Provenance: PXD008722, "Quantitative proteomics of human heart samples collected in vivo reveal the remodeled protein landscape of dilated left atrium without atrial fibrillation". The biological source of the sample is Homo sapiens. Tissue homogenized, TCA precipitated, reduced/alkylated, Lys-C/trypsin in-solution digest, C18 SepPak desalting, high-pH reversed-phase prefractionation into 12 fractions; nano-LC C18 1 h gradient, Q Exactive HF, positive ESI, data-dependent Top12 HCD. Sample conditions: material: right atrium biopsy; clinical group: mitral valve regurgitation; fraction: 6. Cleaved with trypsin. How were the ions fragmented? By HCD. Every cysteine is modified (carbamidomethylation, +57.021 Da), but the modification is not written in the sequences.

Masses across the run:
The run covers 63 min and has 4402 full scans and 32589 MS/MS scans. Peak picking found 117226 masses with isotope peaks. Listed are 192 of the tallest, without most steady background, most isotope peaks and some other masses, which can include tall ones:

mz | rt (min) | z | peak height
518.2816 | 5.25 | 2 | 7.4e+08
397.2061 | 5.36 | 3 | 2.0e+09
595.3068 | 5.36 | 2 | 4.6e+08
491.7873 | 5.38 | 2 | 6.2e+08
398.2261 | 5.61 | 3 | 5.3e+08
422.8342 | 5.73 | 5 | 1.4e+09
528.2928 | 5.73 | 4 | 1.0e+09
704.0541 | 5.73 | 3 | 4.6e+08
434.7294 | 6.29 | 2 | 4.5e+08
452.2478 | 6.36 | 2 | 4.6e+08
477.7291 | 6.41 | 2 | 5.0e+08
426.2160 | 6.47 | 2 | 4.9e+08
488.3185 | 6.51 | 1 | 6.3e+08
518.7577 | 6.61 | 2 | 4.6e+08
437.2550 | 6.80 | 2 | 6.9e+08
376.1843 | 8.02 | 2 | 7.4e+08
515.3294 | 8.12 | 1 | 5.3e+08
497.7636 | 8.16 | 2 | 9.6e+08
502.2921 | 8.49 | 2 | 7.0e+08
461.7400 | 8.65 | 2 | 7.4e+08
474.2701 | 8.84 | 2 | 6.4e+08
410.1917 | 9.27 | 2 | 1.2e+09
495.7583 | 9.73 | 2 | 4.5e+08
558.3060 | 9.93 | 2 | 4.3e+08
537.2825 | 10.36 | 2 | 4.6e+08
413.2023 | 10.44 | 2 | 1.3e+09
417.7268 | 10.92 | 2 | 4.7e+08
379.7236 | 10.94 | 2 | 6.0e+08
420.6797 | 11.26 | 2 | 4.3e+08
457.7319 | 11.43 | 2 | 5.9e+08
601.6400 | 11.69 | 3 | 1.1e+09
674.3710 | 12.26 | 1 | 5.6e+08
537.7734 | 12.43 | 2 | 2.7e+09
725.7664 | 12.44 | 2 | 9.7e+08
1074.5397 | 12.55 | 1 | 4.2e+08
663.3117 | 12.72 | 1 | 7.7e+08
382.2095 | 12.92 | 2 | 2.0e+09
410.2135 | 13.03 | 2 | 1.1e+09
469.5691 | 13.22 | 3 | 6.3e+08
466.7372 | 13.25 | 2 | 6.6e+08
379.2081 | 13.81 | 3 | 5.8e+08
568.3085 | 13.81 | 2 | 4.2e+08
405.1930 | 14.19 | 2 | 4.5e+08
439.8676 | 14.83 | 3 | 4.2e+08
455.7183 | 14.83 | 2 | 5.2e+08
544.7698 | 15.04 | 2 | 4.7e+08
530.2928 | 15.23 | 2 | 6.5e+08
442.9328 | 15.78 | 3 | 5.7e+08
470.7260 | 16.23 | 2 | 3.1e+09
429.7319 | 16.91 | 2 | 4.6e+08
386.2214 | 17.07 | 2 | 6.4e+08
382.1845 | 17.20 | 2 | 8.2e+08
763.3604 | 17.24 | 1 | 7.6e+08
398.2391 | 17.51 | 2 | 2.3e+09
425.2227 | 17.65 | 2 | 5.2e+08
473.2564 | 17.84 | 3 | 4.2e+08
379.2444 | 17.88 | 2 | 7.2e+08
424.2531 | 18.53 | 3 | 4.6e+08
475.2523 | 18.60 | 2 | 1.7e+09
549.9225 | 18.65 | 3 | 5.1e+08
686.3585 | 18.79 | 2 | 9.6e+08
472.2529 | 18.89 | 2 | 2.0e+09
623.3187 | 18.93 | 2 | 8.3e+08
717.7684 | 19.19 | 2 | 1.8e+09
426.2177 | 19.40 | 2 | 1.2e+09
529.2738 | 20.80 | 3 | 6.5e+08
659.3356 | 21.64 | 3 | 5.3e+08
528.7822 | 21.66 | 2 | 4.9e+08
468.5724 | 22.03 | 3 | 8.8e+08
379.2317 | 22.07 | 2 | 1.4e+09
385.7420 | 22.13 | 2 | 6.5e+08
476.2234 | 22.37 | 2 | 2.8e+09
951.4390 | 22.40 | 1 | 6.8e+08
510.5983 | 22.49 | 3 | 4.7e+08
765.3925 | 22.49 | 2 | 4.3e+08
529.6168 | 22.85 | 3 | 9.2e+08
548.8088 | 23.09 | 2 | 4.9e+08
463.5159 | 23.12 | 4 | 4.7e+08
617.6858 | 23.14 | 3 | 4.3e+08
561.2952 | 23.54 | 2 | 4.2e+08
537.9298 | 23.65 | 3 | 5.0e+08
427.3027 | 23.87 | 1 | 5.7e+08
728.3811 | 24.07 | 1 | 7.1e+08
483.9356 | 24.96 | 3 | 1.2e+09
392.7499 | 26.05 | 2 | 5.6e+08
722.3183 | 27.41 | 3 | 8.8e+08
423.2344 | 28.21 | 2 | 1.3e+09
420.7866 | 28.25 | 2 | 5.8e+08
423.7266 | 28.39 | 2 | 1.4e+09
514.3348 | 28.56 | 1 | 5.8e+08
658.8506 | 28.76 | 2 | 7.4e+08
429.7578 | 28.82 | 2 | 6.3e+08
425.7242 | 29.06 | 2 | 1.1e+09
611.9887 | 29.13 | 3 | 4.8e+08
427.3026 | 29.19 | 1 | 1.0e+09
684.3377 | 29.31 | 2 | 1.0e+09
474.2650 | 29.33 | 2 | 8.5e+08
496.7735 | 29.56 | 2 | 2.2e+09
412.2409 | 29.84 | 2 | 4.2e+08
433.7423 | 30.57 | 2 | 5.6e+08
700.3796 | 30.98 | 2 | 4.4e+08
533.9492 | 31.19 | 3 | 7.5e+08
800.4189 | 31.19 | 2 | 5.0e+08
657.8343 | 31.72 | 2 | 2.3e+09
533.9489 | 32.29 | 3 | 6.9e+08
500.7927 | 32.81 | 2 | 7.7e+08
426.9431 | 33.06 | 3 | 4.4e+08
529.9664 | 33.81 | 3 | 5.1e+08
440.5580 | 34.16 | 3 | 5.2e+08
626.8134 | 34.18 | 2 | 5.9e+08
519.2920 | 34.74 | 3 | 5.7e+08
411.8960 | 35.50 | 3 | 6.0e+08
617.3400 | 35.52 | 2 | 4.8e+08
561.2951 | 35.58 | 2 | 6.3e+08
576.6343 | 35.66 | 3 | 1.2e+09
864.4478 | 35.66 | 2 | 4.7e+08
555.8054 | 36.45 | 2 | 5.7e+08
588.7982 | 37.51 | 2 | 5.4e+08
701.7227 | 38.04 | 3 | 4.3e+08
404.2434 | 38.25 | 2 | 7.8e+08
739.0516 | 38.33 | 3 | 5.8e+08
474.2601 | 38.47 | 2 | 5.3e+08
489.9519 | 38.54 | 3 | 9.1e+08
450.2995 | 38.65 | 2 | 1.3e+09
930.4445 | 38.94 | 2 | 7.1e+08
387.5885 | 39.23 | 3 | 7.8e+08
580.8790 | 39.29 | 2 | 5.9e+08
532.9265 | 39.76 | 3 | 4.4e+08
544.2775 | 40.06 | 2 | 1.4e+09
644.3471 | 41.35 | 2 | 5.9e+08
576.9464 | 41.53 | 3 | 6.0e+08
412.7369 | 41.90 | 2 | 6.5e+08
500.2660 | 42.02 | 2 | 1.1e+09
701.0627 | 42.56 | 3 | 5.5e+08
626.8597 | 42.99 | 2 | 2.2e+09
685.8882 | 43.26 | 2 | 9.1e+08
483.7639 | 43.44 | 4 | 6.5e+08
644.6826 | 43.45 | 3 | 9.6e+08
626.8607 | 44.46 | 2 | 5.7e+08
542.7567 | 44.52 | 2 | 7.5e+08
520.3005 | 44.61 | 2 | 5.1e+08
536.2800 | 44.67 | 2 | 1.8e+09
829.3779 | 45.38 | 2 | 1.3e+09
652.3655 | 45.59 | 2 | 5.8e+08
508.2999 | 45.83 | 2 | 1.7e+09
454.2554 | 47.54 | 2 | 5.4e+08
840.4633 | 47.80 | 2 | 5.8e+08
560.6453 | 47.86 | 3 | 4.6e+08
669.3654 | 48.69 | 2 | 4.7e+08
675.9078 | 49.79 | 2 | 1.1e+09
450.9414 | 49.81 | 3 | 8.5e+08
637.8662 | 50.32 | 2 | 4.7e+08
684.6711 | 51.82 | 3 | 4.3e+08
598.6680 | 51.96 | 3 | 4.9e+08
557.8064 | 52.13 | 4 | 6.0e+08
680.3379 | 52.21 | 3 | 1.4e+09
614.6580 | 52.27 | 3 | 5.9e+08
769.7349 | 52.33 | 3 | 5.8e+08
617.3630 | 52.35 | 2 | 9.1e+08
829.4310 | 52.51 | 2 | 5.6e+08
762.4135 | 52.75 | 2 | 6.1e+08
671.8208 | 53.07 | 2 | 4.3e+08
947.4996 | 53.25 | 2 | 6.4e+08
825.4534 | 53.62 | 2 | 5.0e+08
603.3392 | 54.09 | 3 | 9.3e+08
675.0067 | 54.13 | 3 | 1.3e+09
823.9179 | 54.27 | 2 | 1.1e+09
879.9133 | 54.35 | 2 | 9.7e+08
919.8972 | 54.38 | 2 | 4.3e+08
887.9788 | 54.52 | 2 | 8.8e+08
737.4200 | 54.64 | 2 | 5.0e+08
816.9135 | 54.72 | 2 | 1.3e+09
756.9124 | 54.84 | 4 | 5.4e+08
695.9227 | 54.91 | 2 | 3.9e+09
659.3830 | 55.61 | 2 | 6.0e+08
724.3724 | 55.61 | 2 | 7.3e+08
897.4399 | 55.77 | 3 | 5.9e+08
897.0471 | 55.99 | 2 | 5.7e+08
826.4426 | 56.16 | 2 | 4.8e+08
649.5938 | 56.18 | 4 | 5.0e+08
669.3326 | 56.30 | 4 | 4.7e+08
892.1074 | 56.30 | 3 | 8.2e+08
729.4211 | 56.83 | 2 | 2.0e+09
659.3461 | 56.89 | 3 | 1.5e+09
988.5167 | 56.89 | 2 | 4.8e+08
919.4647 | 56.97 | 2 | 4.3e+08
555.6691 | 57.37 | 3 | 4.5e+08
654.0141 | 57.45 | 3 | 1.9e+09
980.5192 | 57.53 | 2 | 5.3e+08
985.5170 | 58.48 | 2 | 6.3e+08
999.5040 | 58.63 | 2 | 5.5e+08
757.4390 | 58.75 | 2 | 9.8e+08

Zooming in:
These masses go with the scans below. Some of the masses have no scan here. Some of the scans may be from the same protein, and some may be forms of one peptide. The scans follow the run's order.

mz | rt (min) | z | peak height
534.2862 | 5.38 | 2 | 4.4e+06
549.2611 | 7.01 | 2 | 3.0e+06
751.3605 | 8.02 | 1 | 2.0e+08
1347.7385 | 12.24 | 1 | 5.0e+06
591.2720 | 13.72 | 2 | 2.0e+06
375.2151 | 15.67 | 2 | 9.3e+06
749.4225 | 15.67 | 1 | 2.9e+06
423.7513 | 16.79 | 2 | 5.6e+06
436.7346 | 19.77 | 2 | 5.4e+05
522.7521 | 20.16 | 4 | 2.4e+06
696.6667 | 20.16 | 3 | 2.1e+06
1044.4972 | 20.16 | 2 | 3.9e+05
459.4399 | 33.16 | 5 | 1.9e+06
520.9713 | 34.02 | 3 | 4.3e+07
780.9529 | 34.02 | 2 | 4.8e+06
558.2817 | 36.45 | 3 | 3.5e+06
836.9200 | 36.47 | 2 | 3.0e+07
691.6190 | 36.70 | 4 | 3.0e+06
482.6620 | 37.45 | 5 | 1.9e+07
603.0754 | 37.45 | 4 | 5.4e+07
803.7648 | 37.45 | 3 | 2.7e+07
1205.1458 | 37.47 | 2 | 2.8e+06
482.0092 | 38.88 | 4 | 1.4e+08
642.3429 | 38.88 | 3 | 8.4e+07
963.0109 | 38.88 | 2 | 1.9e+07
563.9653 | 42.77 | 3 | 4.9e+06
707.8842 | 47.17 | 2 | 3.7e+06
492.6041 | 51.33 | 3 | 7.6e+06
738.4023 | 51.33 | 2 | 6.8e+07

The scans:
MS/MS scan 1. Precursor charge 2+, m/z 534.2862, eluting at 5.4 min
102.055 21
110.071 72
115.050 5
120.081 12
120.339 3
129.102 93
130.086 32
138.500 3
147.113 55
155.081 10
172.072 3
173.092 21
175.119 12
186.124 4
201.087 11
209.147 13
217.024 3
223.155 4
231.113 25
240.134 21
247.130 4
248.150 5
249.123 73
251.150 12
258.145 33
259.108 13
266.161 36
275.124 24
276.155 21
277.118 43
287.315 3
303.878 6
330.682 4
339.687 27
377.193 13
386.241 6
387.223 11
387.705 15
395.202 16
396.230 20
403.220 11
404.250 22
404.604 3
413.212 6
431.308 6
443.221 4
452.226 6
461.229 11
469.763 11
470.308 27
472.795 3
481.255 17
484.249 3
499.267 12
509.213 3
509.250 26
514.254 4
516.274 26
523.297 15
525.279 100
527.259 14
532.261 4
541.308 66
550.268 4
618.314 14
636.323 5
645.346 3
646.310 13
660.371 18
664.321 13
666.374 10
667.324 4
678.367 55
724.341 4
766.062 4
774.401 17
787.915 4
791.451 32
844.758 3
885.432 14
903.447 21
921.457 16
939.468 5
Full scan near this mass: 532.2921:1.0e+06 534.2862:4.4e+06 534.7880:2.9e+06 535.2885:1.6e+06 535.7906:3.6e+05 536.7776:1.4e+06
Best hit: EFLHHKEK
Confidence in the match: 99%
Not ruled out: none
Peak assignments: y1 (147.11), y2 (276.16), y3 (404.25), y4 (541.31), y5 (678.37), y5++ (339.69), y6 (791.45), y6++ (396.23), y7++ (469.76), b2 (277.12), b4 (527.26), b5 (664.32), b7 (921.46), b7++ (461.23), y1-H2O (129.10), y1-NH3 (130.09), y2-H2O (258.15), y3-H2O (386.24), y3-NH3 (387.22), y4-H2O (523.30), y5-H2O++ (330.68), b2-H2O (259.11), b4-H2O (509.25), b5-H2O (646.31), b6-H2O (774.40), b6-H2O++ (387.71), b7-H2O (903.45), b7-H2O++ (452.23), a1 (102.06), a2 (249.12), a4 (499.27), a5 (636.32), precursor-H2O++ (525.28), LH-CO internal (223.16), HH-CO internal (247.13), LH internal (251.15), HK internal (266.16), HH internal (275.12), HKE-H2O internal (377.19), HKE internal (395.20), HHK internal (403.22), HHKE internal (532.26), immonium H (110.07), immonium F (120.08)

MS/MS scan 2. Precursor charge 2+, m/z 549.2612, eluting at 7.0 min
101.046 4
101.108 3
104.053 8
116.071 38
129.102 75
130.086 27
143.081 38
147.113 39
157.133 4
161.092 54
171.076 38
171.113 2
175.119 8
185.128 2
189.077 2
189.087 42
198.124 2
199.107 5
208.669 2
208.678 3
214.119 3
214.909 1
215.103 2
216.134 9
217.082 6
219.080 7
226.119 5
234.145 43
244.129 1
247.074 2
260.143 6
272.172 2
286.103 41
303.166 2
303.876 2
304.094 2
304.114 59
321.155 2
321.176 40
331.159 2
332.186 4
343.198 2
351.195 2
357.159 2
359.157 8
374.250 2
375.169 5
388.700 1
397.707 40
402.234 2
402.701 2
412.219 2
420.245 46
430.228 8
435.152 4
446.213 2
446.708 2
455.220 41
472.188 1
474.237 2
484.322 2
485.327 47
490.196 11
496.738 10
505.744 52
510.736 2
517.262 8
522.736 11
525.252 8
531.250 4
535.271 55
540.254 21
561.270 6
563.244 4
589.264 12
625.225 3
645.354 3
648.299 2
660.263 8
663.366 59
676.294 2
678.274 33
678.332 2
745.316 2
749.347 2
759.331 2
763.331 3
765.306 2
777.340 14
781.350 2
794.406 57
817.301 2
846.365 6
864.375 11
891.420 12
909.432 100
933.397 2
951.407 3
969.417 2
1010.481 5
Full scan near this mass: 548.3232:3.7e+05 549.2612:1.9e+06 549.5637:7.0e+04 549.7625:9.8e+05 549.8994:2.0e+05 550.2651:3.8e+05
Best hit: STN(+0.98)MKDVSSK
Confidence in the match: 99%
Not ruled out: none
Peak assignments: y1 (147.11), y2 (234.15), y3 (321.18), y4 (420.25), y5 (535.27), y6 (663.37), y6++ (332.19), y7 (794.41), y7++ (397.71), y8 (909.43), y8++ (455.22), y9 (1010.48), y9++ (505.74), b2 (189.09), b3 (304.11), b4 (435.15), b5 (563.24), b6 (678.27), b7 (777.34), b8 (864.38), b9 (951.41), y1-H2O (129.10), y1-NH3 (130.09), y2-H2O (216.13), y3-H2O (303.17), y4-H2O (402.23), y5-H2O (517.26), y6-H2O (645.35), y7-H2O++ (388.70), y8-H2O (891.42), y8-H2O++ (446.21), y8-NH3++ (446.71), y9-H2O++ (496.74), b2-H2O (171.08), b3-H2O (286.10), b6-H2O (660.26), b7-H2O (759.33), b8-H2O (846.37), b9-H2O (933.40), a2 (161.09), a7 (749.35), precursor-H2O++ (540.25), DV internal (215.10), TN(+0.98) internal (217.08), N(+0.98)M-CO internal (219.08), KD internal (244.13), N(+0.98)M internal (247.07), MK internal (260.14), KDV internal (343.20), N(+0.98)MK internal (375.17), KDVS internal (430.23), MKDV internal (474.24), N(+0.98)MKD internal (490.20), immonium K (101.11), immonium M (104.05)

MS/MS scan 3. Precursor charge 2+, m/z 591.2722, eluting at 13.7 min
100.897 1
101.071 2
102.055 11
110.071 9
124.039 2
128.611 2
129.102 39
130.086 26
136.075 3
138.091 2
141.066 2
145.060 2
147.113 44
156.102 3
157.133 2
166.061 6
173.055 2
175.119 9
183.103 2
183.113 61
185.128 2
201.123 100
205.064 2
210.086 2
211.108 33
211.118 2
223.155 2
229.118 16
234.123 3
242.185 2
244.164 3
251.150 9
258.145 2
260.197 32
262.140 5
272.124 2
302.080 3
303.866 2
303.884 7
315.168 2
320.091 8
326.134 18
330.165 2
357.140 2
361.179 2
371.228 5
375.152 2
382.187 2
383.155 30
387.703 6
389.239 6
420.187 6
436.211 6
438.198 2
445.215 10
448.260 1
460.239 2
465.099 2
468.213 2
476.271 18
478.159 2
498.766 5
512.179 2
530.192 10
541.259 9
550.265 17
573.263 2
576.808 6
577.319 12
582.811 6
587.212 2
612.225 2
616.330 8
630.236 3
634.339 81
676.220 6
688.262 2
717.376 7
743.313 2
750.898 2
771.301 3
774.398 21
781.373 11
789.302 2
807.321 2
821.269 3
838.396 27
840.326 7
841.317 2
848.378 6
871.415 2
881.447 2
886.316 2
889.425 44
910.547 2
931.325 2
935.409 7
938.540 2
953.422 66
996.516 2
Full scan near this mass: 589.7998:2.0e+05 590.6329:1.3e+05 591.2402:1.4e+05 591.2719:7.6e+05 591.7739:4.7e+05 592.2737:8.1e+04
Best hit: EVDGM(+15.99)GTSEIK
Confidence in the match: 99%
Not ruled out: none
Peak assignments: y1 (147.11), y2 (260.20), y3 (389.24), y4 (476.27), y5 (577.32), y6 (634.34), y7 (781.37), y8 (838.40), y9 (953.42), b2 (229.12), y1-H2O (129.10), y1-NH3 (130.09), y2-H2O (242.19), y3-H2O (371.23), y6-H2O (616.33), y7-CH4SO (717.38), y7-H2O++ (382.19), y8-CH4SO (774.40), y9-CH4SO (889.43), y9-H2O (935.41), y9-H2O++ (468.21), b2-H2O (211.11), b3-H2O (326.13), b4-H2O (383.16), b5-H2O (530.19), b6-H2O (587.21), b7-H2O (688.26), a1 (102.06), a2 (201.12), DG-CO internal (145.06), DG internal (173.06), GM(+15.99) internal (205.06), VDG internal (272.12), DGM(+15.99) internal (320.09), SEI internal (330.17), GTSE internal (375.15)

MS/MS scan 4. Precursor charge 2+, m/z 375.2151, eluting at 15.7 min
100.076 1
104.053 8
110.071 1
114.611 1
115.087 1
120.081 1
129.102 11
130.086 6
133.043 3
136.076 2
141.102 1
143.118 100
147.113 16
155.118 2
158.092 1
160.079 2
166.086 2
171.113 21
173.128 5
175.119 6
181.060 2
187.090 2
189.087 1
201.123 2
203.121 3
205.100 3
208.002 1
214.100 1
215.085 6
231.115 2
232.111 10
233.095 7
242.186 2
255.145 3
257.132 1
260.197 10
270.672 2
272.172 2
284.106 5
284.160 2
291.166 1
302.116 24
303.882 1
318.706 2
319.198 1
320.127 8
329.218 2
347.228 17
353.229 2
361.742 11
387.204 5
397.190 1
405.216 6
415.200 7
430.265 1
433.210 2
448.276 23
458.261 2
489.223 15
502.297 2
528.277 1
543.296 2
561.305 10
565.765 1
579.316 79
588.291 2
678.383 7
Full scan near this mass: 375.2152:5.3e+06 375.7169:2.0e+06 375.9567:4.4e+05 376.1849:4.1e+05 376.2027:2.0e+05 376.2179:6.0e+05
Best hit: AVMTSIK
Confidence in the match: 99%
Not ruled out: none
Peak assignments: y1 (147.11), y2 (260.20), y3 (347.23), y4 (448.28), y5 (579.32), y6 (678.38), b2 (171.11), y1-H2O (129.10), y1-NH3 (130.09), y2-H2O (242.19), y3-H2O (329.22), y4-H2O (430.27), y5-H2O (561.31), a2 (143.12), SI-CO internal (173.13), TS internal (189.09), SI internal (201.12), VM-CO internal (203.12), MT-CO internal (205.10), MT-H2O internal (215.09), VM internal (231.12), MT internal (233.10), MTS-H2O internal (302.12), MTS internal (320.13), MTSI internal (433.21), immonium M (104.05)

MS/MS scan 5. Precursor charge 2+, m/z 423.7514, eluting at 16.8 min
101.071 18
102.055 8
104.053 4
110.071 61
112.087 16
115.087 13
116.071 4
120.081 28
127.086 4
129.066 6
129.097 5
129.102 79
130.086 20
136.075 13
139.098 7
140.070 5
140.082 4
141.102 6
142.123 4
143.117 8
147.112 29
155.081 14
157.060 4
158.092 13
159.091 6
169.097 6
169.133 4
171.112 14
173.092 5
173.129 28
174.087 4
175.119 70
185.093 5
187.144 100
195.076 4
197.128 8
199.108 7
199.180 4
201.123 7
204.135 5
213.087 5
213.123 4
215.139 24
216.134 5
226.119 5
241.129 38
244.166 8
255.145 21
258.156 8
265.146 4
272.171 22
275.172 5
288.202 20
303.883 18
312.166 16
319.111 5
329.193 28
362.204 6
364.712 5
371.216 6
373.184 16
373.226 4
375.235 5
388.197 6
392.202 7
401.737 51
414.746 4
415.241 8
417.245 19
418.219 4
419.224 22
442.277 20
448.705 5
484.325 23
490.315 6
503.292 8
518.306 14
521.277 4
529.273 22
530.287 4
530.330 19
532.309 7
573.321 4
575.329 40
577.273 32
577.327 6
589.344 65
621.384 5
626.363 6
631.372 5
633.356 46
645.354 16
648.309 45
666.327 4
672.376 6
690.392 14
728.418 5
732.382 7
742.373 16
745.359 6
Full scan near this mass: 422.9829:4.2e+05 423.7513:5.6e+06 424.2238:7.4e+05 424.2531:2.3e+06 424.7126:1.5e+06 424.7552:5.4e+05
Best hit: TRFLGPR
Confidence in the match: 99%
Not ruled out: none
Peak assignments: y1 (175.12), y2 (272.17), y3 (329.19), y4 (442.28), y5 (589.34), y6++ (373.23), b2 (258.16), b4 (518.31), b5 (575.33), b6 (672.38), y1-NH3 (158.09), y2-NH3 (255.15), y3-NH3 (312.17), y6-NH3 (728.42), y6-NH3++ (364.71), b2-NH3 (241.13), b3-NH3 (388.20), a4 (490.32), precursor-H2O++ (414.75), precursor-NH3++ (415.24), immonium R-NH3 (112.09), immonium F (120.08)

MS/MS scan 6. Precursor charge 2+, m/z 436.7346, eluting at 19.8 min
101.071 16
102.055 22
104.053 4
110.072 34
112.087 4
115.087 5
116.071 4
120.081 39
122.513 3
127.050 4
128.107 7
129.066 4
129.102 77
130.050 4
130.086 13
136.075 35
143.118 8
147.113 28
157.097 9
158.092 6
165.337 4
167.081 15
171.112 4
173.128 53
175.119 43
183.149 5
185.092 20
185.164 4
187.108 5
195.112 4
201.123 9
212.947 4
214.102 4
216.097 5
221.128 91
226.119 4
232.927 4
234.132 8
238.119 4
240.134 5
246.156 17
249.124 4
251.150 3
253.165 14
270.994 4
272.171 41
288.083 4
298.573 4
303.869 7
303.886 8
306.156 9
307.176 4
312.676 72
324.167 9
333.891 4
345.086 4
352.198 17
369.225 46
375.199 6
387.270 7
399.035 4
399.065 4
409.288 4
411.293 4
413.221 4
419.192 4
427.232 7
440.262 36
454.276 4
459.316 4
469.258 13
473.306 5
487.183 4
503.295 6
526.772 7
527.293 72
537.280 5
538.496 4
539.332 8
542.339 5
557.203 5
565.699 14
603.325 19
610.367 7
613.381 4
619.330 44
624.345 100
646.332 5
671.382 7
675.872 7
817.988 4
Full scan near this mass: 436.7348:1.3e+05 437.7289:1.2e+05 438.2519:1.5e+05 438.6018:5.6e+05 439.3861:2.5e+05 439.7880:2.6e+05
Best hit: TFPSAPPR
Confidence in the match: 99%
Not ruled out: none
Peak assignments: y1 (175.12), y2 (272.17), y3 (369.23), y4 (440.26), y5 (527.29), y6 (624.35), y6++ (312.68), b2 (249.12), y1-NH3 (158.09), y3-NH3 (352.20), a2 (221.13), PS-CO internal (157.10), PS-H2O internal (167.08), PS internal (185.09), PP internal (195.11), immonium R-NH3 (112.09), immonium F (120.08)

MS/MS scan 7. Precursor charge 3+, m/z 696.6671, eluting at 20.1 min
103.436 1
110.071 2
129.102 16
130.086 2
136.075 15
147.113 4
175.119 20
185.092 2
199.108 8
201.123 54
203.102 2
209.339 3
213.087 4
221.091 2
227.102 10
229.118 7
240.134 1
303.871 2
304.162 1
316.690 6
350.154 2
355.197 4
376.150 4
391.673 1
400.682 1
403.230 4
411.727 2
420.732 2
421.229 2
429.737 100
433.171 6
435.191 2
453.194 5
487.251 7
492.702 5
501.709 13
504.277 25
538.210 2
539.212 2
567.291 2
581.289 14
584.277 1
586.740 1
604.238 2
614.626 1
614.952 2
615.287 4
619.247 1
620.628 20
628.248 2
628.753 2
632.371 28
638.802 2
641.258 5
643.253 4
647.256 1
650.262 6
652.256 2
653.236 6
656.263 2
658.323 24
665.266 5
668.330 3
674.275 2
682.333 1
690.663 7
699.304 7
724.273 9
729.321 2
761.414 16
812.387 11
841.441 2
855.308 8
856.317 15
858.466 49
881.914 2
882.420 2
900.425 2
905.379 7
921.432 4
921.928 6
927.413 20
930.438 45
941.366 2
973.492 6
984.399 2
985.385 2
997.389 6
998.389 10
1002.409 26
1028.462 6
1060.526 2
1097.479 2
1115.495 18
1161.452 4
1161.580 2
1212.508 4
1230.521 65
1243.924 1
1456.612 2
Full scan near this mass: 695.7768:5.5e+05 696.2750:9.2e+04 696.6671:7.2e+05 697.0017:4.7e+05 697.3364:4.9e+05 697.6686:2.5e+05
Best hit: DLPNRTDDTSDPEKTVER
Confidence in the match: 99%
Not ruled out: none
Peak assignments: y1 (175.12), y2 (304.16), y3 (403.23), y4 (504.28), y5 (632.37), y5++ (316.69), y6 (761.41), y7 (858.47), y7++ (429.74), y8 (973.49), y8++ (487.25), y9 (1060.53), y10 (1161.58), y10++ (581.29), y11++ (638.80), y15++ (881.91), y16++ (930.44), y16+++ (620.63), y17+++ (658.32), b2 (229.12), b7 (812.39), b8 (927.41), b9 (1028.46), b10 (1115.50), b11 (1230.52), b13 (1456.61), y7-NH3 (841.44), y7-H2O++ (420.73), y16-H2O++ (921.43), y16-NH3++ (921.93), b10-H2O (1097.48), b11-H2O (1212.51), a2 (201.12), precursor-H2O+++ (690.66), DP-CO internal (185.09), PE-CO internal (199.11), DP internal (213.09), PE internal (227.10), PEK internal (355.20), PNRTD internal (584.28), PNRTDD internal (699.30), y15++ isotope (882.42)

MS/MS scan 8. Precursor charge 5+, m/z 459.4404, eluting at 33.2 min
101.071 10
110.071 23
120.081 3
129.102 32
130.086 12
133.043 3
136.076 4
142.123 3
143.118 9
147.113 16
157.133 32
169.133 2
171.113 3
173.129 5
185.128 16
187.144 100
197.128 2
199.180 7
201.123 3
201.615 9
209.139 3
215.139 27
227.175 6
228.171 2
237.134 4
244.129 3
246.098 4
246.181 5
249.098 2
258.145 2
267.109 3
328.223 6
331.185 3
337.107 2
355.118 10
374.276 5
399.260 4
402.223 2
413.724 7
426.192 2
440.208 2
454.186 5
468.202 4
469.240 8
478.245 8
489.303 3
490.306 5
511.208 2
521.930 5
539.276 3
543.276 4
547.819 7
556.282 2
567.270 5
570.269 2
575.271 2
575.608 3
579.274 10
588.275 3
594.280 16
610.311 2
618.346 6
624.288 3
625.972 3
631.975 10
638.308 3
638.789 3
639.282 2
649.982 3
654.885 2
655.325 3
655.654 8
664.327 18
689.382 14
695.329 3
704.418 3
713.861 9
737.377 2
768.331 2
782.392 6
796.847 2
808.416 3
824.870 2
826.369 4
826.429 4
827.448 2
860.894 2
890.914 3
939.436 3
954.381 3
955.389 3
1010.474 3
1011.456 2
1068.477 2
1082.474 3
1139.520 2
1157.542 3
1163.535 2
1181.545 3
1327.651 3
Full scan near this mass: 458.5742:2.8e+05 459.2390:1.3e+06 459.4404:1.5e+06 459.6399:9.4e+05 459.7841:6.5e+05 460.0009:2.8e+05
Best hit: TLLALGCHVGISDEHAEDKVK picked at isotope +1
Confidence in the match: 99%
Not ruled out: none
Peak assignments: y1 (147.11), y2 (246.18), y3 (374.28), y4 (489.30), y5 (618.35), y6 (689.38), y7++ (413.72), y8++ (478.25), y10 (1157.54), y10++ (579.27), y12 (1327.65), y12++ (664.33), y13++ (713.86), y14++ (782.39), y14+++ (521.93), y15+++ (575.27), y16++ (890.91), y16+++ (594.28), y17+++ (631.98), y18+++ (655.65), b2 (215.14), b3 (328.22), b4 (399.26), y1-H2O (129.10), y1-NH3 (130.09), y2-H2O (228.17), y8-H2O++ (469.24), y10-H2O++ (570.27), y12-H2O++ (655.33), b2-H2O (197.13), a2 (187.14), LG-CO internal (143.12), LA-CO internal (157.13), LG internal (171.11), IS-CO internal (173.13), LA internal (185.13), LL-CO internal (199.18), IS internal (201.12), HV-CO internal (209.14), LL internal (227.18), HV internal (237.13), DK internal (244.13), EH-H2O internal (249.10), GIS internal (258.15), EH internal (267.11), GCH internal (355.12), GCHV internal (454.19), LGCH internal (468.20), immonium H (110.07), immonium C(cam) (133.04), y15+++ isotope (575.61)

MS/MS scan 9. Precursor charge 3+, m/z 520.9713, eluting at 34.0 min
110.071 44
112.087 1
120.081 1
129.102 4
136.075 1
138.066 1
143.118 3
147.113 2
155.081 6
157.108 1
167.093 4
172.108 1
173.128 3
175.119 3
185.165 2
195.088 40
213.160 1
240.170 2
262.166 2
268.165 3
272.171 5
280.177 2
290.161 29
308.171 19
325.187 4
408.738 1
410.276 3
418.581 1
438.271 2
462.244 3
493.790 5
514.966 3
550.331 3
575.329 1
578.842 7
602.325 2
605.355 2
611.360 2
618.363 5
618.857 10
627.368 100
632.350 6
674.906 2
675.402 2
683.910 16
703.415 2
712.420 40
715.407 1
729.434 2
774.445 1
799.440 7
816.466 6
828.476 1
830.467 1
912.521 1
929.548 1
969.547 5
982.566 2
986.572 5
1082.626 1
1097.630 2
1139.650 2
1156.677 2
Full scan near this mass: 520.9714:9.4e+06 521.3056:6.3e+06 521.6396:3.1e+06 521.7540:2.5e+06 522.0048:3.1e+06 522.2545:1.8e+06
Best hit: HGLPGIGLSTSLRPR
Confidence in the match: 99%
Not ruled out: none
Peak assignments: y1 (175.12), y2 (272.17), y6 (729.43), y7 (816.47), y7++ (408.74), y8 (929.55), y9 (986.57), y9++ (493.79), y10++ (550.33), y11 (1156.68), y11++ (578.84), y12++ (627.37), y12+++ (418.58), y13++ (683.91), y14++ (712.42), b2 (195.09), b3 (308.17), b5 (462.24), b6 (575.33), b7 (632.35), y1-H2O (157.11), y5-NH3 (611.36), y7-NH3 (799.44), y8-NH3 (912.52), y9-NH3 (969.55), y10-NH3 (1082.63), y11-NH3 (1139.65), y12-H2O++ (618.36), y12-NH3++ (618.86), y13-H2O++ (674.91), y13-NH3++ (675.40), y14-H2O++ (703.42), b3-H2O (290.16), a2 (167.09), a3 (280.18), precursor-H2O+++ (514.97), PG internal (155.08), GLP internal (268.17), GLPG internal (325.19), PGIGL internal (438.27), immonium H (110.07), immonium R-NH3 (112.09)

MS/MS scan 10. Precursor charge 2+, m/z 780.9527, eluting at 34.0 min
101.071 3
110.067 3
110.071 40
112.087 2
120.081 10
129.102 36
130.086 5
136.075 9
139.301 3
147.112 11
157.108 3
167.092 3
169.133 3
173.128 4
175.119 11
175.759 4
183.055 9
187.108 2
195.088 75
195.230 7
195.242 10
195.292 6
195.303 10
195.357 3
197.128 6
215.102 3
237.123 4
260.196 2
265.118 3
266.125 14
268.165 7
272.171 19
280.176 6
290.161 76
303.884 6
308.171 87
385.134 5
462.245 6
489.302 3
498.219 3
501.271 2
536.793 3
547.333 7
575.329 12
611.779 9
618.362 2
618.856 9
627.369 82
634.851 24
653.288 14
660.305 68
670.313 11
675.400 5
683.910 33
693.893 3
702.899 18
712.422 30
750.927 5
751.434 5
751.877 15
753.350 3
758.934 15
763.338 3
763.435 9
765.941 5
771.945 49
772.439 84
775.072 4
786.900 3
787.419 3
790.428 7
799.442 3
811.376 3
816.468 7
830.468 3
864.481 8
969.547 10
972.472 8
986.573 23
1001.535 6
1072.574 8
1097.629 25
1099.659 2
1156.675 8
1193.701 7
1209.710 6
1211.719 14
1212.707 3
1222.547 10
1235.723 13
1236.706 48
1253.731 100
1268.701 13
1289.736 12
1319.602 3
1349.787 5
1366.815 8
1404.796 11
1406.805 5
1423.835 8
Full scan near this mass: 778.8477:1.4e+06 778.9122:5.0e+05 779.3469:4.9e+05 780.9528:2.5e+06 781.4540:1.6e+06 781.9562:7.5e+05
Same neutral mass as scan 9, in a different charge state and at about the same time. Shared peaks include scan 9's y1, y2, y7, y9, y11, y12++, y13++ and y14++.
Best hit: HGLPGIGLSTSLRPR
Confidence in the match: 99%
Not ruled out: none
Peak assignments: y1 (175.12), y2 (272.17), y7 (816.47), y9 (986.57), y10 (1099.66), y11 (1156.68), y12 (1253.73), y12++ (627.37), y13 (1366.82), y13++ (683.91), y14 (1423.84), y14++ (712.42), b2 (195.09), b3 (308.17), b5 (462.25), b6 (575.33), b13 (1289.74), b14++ (693.89), y1-H2O (157.11), y7-NH3 (799.44), y9-NH3 (969.55), y12-H2O (1235.72), y12-NH3 (1236.71), y12-H2O++ (618.36), y12-NH3++ (618.86), y13-NH3 (1349.79), y13-NH3++ (675.40), y14-NH3 (1406.81), b3-H2O (290.16), a2 (167.09), a3 (280.18), a6 (547.33), precursor-H2O++ (771.95), precursor-NH3++ (772.44), GLP internal (268.17), immonium H (110.07), immonium R-NH3 (112.09)

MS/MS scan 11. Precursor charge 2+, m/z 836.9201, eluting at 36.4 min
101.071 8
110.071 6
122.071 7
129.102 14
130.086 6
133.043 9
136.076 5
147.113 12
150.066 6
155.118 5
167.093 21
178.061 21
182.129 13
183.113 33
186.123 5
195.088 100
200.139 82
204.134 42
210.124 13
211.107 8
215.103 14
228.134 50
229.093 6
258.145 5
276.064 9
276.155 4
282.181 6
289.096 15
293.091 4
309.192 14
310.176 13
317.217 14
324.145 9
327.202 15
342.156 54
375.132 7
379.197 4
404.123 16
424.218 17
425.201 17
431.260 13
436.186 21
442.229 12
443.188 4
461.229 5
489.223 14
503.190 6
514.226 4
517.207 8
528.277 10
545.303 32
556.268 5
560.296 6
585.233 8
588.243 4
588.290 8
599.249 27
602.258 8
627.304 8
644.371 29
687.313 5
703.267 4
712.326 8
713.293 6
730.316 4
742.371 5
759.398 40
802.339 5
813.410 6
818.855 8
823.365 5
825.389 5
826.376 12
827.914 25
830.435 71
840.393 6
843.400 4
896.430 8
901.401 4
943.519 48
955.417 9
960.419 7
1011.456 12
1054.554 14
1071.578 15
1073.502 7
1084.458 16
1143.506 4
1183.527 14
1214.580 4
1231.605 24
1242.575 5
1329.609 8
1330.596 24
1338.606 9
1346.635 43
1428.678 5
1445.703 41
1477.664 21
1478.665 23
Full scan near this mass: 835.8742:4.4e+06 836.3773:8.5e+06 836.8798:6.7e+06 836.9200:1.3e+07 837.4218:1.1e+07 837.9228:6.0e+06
Best hit: QVVDCQLADVNNIGK
Confidence in the match: 99%
Not ruled out: none
Peak assignments: y1 (147.11), y2 (204.13), y3 (317.22), y4 (431.26), y5 (545.30), y6 (644.37), y7 (759.40), y8 (830.44), y9 (943.52), y10 (1071.58), y11 (1231.61), y12 (1346.64), y13 (1445.70), b2 (228.13), b3 (327.20), b4 (442.23), b5 (602.26), b6 (730.32), b7 (843.40), b11 (1242.58), y1-H2O (129.10), y1-NH3 (130.09), y2-H2O (186.12), y5-NH3 (528.28), y7-NH3 (742.37), y8-NH3 (813.41), y10-NH3 (1054.55), y11-NH3 (1214.58), y12-NH3 (1329.61), y13-NH3 (1428.68), b2-H2O (210.12), b2-NH3 (211.11), b3-H2O (309.19), b3-NH3 (310.18), b4-H2O (424.22), b4-NH3 (425.20), b5-NH3 (585.23), b6-NH3 (713.29), b7-H2O (825.39), b7-NH3 (826.38), b8-H2O (896.43), b9-H2O (1011.46), b12-H2O (1338.61), a1 (101.07), a2 (200.14), precursor-H2O++ (827.91), VD internal (215.10), NN internal (229.09), DC internal (276.06), CQ internal (289.10), VDC internal (375.13), DCQ internal (404.12), DVNN internal (443.19), VDCQ internal (503.19), DCQL internal (517.21), immonium C(cam) (133.04)
Probable second peptide in the scan: GHFFVEDQIYCEK, 2+, precursor 836.38. Ions: b2 (195.09), y2 (276.16), b3 (342.16), y3 (436.19), b4 (489.22), b5 (588.29), y4 (599.25), y6 (840.39), y7 (955.42), b8 (960.42), b9 (1073.50), y8 (1084.46), y9 (1183.53), y10 (1330.60), y11 (1477.66)

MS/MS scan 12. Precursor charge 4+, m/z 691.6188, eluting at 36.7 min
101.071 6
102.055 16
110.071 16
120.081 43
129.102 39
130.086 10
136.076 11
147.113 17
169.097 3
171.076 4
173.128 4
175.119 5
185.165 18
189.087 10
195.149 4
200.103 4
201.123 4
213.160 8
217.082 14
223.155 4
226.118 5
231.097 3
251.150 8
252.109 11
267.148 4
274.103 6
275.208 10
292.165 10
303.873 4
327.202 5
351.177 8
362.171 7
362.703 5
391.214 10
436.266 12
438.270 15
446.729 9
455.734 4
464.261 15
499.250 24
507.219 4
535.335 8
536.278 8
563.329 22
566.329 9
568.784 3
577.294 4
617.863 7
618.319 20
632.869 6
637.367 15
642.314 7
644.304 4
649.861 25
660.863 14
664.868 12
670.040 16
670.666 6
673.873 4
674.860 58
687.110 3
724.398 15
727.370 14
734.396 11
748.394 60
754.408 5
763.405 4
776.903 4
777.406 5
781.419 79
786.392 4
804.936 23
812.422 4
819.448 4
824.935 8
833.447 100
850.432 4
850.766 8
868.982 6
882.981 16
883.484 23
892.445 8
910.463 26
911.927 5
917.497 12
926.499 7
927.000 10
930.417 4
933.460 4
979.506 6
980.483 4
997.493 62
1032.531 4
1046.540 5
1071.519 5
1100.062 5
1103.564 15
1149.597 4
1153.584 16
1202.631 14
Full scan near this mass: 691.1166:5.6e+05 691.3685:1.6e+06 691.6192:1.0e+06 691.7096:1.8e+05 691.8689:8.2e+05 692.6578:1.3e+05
Best hit: LVNHVSSMRPNIFLGVSEGSAQYKK picked at isotope +2
Confidence in the match: 99%
Not ruled out: none
Peak assignments: y1 (147.11), y2 (275.21), y3 (438.27), y4 (566.33), y5 (637.37), y6 (724.40), y6++ (362.70), y7 (781.42), y7++ (391.21), y8 (910.46), y8++ (455.73), y9 (997.49), y9++ (499.25), y11 (1153.58), y11++ (577.29), y20++ (1100.06), y21++ (1149.60), y22+++ (812.42), y23+++ (850.43), b2 (213.16), b3 (327.20), b4 (464.26), b5 (563.33), b11++ (618.32), b12++ (674.86), b13++ (748.39), b14++ (804.94), b15++ (833.45), b16++ (882.98), b17++ (926.50), y1-H2O (129.10), y1-NH3 (130.09), y7-H2O (763.41), y8-H2O (892.45), y8-H2O++ (446.73), y11-NH3++ (568.78), b2-H2O (195.15), b15-NH3++ (824.94), b17-H2O++ (917.50), a2 (185.17), a4 (436.27), a5 (535.34), SE-CO internal (189.09), AQ internal (200.10), SE internal (217.08), NH internal (252.11), SEG internal (274.10), YK internal (292.17), VNH internal (351.18), immonium Q (101.07), immonium E (102.06), immonium H (110.07), immonium F (120.08), immonium Y (136.08), y23+++ isotope (850.77), b16++ isotope (883.48), b17++ isotope (927.00)

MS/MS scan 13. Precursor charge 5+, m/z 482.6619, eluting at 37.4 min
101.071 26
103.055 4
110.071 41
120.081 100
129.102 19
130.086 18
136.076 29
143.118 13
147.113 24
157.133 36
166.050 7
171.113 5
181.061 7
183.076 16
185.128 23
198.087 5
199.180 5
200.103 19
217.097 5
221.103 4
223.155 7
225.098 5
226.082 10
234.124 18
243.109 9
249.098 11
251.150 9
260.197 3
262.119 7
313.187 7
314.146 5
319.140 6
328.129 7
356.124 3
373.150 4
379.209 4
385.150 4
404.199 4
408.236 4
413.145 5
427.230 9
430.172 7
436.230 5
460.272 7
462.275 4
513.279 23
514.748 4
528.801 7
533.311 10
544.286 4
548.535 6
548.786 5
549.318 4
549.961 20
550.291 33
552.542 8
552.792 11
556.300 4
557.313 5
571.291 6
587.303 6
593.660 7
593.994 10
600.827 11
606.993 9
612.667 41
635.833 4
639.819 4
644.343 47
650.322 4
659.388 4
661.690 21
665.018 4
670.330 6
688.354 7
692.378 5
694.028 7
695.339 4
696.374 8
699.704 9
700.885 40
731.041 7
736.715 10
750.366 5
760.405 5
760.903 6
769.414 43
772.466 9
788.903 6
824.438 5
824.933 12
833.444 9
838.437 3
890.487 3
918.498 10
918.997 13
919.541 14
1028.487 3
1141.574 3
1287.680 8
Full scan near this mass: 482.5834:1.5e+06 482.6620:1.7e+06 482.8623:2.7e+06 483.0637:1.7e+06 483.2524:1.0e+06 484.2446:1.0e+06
Best hit: IAQNFGLQHLSSGHFLRENIK
Confidence in the match: 99%
Not ruled out: none
Peak assignments: y1 (147.11), y2 (260.20), y5 (659.39), y6 (772.47), y7 (919.54), y7++ (460.27), y8++ (528.80), y9++ (557.31), y10++ (600.83), y11 (1287.68), y11++ (644.34), y12++ (700.89), y13++ (769.41), y13+++ (513.28), y14++ (833.44), y15+++ (593.66), y16++ (918.50), y16+++ (612.67), y17+++ (661.69), y18+++ (699.70), b2 (185.13), b3 (313.19), b4 (427.23), y1-H2O (129.10), y1-NH3 (130.09), y11-NH3++ (635.83), y12-NH3++ (692.38), y13-H2O++ (760.41), y13-NH3++ (760.90), y14-H2O++ (824.44), y14-NH3++ (824.93), a2 (157.13), GL-CO internal (143.12), GL internal (171.11), AQ internal (200.10), HL-CO internal (223.16), NF-CO internal (234.12), QN internal (243.11), HL internal (251.15), NF internal (262.12), AQN internal (314.15), NFG internal (319.14), LQH internal (379.21), GLQH internal (436.23), immonium Q (101.07), immonium H (110.07), immonium F (120.08), y15+++ isotope (593.99), y16++ isotope (919.00)
Probable second peptide in the scan: KSEIEYYAMLAK, 3+, precursor 482.58. Ions: y4 (462.28), y5 (533.31), b5 (587.30), y6 (696.37), b6 (750.37)

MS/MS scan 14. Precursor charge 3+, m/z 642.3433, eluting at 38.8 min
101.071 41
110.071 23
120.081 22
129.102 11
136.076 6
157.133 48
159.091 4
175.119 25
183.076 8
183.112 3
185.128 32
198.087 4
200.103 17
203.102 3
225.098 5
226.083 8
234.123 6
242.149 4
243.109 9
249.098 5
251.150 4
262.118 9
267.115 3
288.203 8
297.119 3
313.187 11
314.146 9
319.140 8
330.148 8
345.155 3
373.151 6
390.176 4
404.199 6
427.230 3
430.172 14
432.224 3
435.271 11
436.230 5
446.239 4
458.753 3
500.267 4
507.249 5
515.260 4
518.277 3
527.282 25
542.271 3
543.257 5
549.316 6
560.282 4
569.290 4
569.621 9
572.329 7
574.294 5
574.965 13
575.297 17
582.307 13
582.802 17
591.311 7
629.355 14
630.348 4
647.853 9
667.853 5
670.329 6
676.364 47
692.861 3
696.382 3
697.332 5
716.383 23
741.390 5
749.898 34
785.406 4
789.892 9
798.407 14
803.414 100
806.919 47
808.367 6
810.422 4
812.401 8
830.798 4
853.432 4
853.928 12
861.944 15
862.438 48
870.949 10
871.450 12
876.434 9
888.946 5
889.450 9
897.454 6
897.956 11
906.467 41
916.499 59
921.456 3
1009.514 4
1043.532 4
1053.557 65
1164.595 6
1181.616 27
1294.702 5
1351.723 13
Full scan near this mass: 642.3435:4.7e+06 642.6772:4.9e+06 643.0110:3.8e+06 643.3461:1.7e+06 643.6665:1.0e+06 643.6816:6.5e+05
Compared with scan 13, this peptide measures about 484.27 Da lighter. Shared peaks include that scan's b2, b3 and b4. Moved by the same mass, divided by the ion's charge: scan 13's y5 to 175.12 (y1 here), y6 to 288.20 (y2 here), y7 to 435.27 (y3 here), y11 to 803.41 (y7 here), y12++ to 458.75 (y8++ here).
Best hit: IAQNFGLQHLSSGHFLR
Confidence in the match: 99%
Not ruled out: none
Peak assignments: y1 (175.12), y2 (288.20), y3 (435.27), y4 (572.33), y5 (629.36), y6 (716.38), y7 (803.41), y8 (916.50), y8++ (458.75), y9 (1053.56), y9++ (527.28), y10 (1181.62), y10++ (591.31), y11 (1294.70), y11++ (647.85), y12 (1351.72), y12++ (676.36), y13++ (749.90), y14++ (806.92), y15++ (870.95), y16++ (906.47), b2 (185.13), b3 (313.19), b4 (427.23), b5 (574.29), b9 (1009.51), y7-H2O (785.41), y9-H2O++ (518.28), y10-NH3 (1164.60), y10-H2O++ (582.31), y10-NH3++ (582.80), y12-NH3++ (667.85), y13-NH3++ (741.39), y14-NH3++ (798.41), y15-H2O++ (861.94), y15-NH3++ (862.44), y16-H2O++ (897.45), y16-NH3++ (897.96), a2 (157.13), AQ internal (200.10), NF-CO internal (234.12), LQ internal (242.15), QN internal (243.11), HL internal (251.15), NF internal (262.12), AQN internal (314.15), NFG internal (319.14), QNF internal (390.18), NFGL internal (432.22), GLQH internal (436.23), FGLQ internal (446.24), immonium Q (101.07), immonium H (110.07), immonium F (120.08), y15++ isotope (871.45)

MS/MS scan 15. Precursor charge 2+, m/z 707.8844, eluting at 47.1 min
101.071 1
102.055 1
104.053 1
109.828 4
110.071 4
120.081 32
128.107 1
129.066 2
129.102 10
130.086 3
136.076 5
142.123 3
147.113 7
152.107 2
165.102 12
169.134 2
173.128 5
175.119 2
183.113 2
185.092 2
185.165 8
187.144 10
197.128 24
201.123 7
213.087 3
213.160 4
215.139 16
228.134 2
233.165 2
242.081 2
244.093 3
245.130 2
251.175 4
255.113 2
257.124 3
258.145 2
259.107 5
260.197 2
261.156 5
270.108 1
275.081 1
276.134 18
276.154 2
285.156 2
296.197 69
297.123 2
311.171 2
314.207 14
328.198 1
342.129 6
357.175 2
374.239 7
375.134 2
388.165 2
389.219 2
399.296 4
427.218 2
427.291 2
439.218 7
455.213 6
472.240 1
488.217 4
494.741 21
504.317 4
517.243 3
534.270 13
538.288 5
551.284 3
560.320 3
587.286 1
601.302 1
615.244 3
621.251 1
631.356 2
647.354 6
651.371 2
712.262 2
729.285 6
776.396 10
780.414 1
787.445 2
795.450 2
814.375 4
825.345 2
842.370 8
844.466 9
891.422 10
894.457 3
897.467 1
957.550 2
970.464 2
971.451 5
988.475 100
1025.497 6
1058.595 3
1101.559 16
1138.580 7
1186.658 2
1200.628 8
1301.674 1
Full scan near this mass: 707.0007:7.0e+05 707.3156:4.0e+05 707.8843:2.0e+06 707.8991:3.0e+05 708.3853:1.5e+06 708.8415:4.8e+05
Best hit: LTVLPDEICNLK
Confidence in the match: 99%
Not ruled out: none
Peak assignments: y1 (147.11), y2 (260.20), y3 (374.24), y4 (534.27), y5 (647.35), y6 (776.40), y7 (891.42), y8 (988.48), y8++ (494.74), y9 (1101.56), y9++ (551.28), y10 (1200.63), y11 (1301.67), b2 (215.14), b3 (314.21), b4 (427.29), y1-H2O (129.10), y1-NH3 (130.09), y4-NH3 (517.24), y8-H2O (970.46), y8-NH3 (971.45), b2-H2O (197.13), b3-H2O (296.20), a2 (187.14), a4 (399.30), TV-CO internal (173.13), TV-H2O internal (183.11), PD-CO internal (185.09), VL-CO internal (185.17), TV internal (201.12), PD internal (213.09), VL internal (213.16), NL internal (228.13), CN internal (275.08), PDE internal (342.13), ICN internal (388.17), LPDE internal (455.21), PDEIC internal (615.24), PDEICN internal (729.29), immonium E (102.06)

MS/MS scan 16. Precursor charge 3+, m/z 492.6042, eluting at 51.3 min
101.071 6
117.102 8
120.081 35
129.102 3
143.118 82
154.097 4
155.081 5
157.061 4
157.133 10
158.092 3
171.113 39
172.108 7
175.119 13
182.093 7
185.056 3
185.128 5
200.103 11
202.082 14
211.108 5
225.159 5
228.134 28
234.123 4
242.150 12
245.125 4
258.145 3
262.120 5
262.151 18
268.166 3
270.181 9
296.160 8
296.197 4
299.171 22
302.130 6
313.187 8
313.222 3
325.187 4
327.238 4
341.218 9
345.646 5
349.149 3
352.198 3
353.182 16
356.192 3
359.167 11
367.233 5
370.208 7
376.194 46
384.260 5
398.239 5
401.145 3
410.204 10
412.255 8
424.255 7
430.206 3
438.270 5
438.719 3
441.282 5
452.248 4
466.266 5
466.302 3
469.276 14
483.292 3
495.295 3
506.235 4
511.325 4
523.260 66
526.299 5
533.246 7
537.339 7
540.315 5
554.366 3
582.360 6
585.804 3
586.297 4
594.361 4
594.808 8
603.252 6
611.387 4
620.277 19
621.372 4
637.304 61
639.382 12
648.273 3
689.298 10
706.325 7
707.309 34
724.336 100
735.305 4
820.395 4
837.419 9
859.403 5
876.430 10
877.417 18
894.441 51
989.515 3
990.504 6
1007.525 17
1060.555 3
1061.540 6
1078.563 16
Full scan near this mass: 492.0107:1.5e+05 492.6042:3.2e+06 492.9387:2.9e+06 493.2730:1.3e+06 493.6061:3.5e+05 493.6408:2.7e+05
Best hit: GLVQALGLSNFNSR
Confidence in the match: 99%
Not ruled out: none
Peak assignments: y1 (175.12), y2 (262.15), y3 (376.19), y4 (523.26), y5 (637.30), y6 (724.34), y7 (837.42), y8 (894.44), y9 (1007.53), y10 (1078.56), b2 (171.11), b3 (270.18), b4 (398.24), b5 (469.28), b6 (582.36), b7 (639.38), y1-NH3 (158.09), y2-NH3 (245.13), y3-NH3 (359.17), y4-NH3 (506.24), y5-NH3 (620.28), y6-H2O (706.33), y6-NH3 (707.31), y7-NH3 (820.40), y8-H2O (876.43), y8-NH3 (877.42), y8-H2O++ (438.72), y9-H2O (989.52), y9-NH3 (990.50), y10-H2O (1060.56), y10-NH3 (1061.54), y11-H2O++ (594.81), b5-NH3 (452.25), b7-H2O (621.37), a2 (143.12), a5 (441.28), a6 (554.37), a7 (611.39), AL-CO internal (157.13), QA-CO internal (172.11), AL internal (185.13), QA internal (200.10), SN internal (202.08), VQ internal (228.13), NF-CO internal (234.12), ALG internal (242.15), GLS internal (258.15), NF internal (262.12), VQA internal (299.17), QAL internal (313.19), LVQ internal (341.22), SNF internal (349.15), QALG internal (370.21), LVQA internal (412.26), immonium Q (101.07), immonium F (120.08)

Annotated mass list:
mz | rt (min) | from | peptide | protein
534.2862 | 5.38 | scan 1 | EFLHHKEK | LRPAP1
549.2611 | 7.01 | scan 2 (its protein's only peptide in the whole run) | STN(+0.98)MKDVSSK | ASPH (rests on one peptide)
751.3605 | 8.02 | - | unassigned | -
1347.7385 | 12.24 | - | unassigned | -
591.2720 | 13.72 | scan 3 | EVDGM(+15.99)GTSEIK | RYR2
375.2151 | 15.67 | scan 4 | AVMTSIK | IARS1
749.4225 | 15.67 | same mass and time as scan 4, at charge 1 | AVMTSIK | IARS1
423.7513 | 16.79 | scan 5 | TRFLGPR | UQCR11
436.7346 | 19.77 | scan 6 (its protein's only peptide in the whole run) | TFPSAPPR | HCN4 (rests on one peptide)
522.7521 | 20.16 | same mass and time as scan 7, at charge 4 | DLPNRTDDTSDPEKTVER | RYR2
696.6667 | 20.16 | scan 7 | DLPNRTDDTSDPEKTVER | RYR2
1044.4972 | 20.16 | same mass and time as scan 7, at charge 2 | DLPNRTDDTSDPEKTVER | RYR2
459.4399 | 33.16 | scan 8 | TLLALGCHVGISDEHAEDKVK picked at isotope +1 | RYR2
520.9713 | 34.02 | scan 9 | HGLPGIGLSTSLRPR | RYR2
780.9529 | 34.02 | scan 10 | HGLPGIGLSTSLRPR | RYR2
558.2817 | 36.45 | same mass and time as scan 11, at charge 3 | QVVDCQLADVNNIGK | LAP3
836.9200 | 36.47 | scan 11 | QVVDCQLADVNNIGK | LAP3
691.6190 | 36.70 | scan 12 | LVNHVSSMRPNIFLGVSEGSAQYKK picked at isotope +2 | RYR2
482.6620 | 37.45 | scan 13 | IAQNFGLQHLSSGHFLRENIK | AK4
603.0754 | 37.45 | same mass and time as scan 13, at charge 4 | IAQNFGLQHLSSGHFLRENIK | AK4
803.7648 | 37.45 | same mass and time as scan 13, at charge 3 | IAQNFGLQHLSSGHFLRENIK | AK4
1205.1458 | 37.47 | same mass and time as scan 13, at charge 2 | IAQNFGLQHLSSGHFLRENIK | AK4
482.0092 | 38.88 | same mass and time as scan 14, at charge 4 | IAQNFGLQHLSSGHFLR | AK4
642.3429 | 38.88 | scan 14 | IAQNFGLQHLSSGHFLR | AK4
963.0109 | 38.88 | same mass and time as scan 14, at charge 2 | IAQNFGLQHLSSGHFLR | AK4
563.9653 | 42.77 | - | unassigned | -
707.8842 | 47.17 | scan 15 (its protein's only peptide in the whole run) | LTVLPDEICNLK | LRRC57 (rests on one peptide)
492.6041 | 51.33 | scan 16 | GLVQALGLSNFNSR | AKR1A1
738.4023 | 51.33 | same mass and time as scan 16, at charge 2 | GLVQALGLSNFNSR | AKR1A1

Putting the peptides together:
- Scans 3, 7, 8, 9, 10 and 12: 5 peptides of Ryanodine receptor 2 (RYR2, Q92736). These scans cover residues 345-355, 648-672, 942-962, 1746-1760 and 3533-3550 of its 4967 residues.
- Scans 13 and 14: 2 peptides of Adenylate kinase 4, mitochondrial (AK4, P27144). These scans cover residues 25-45 of its 223 residues.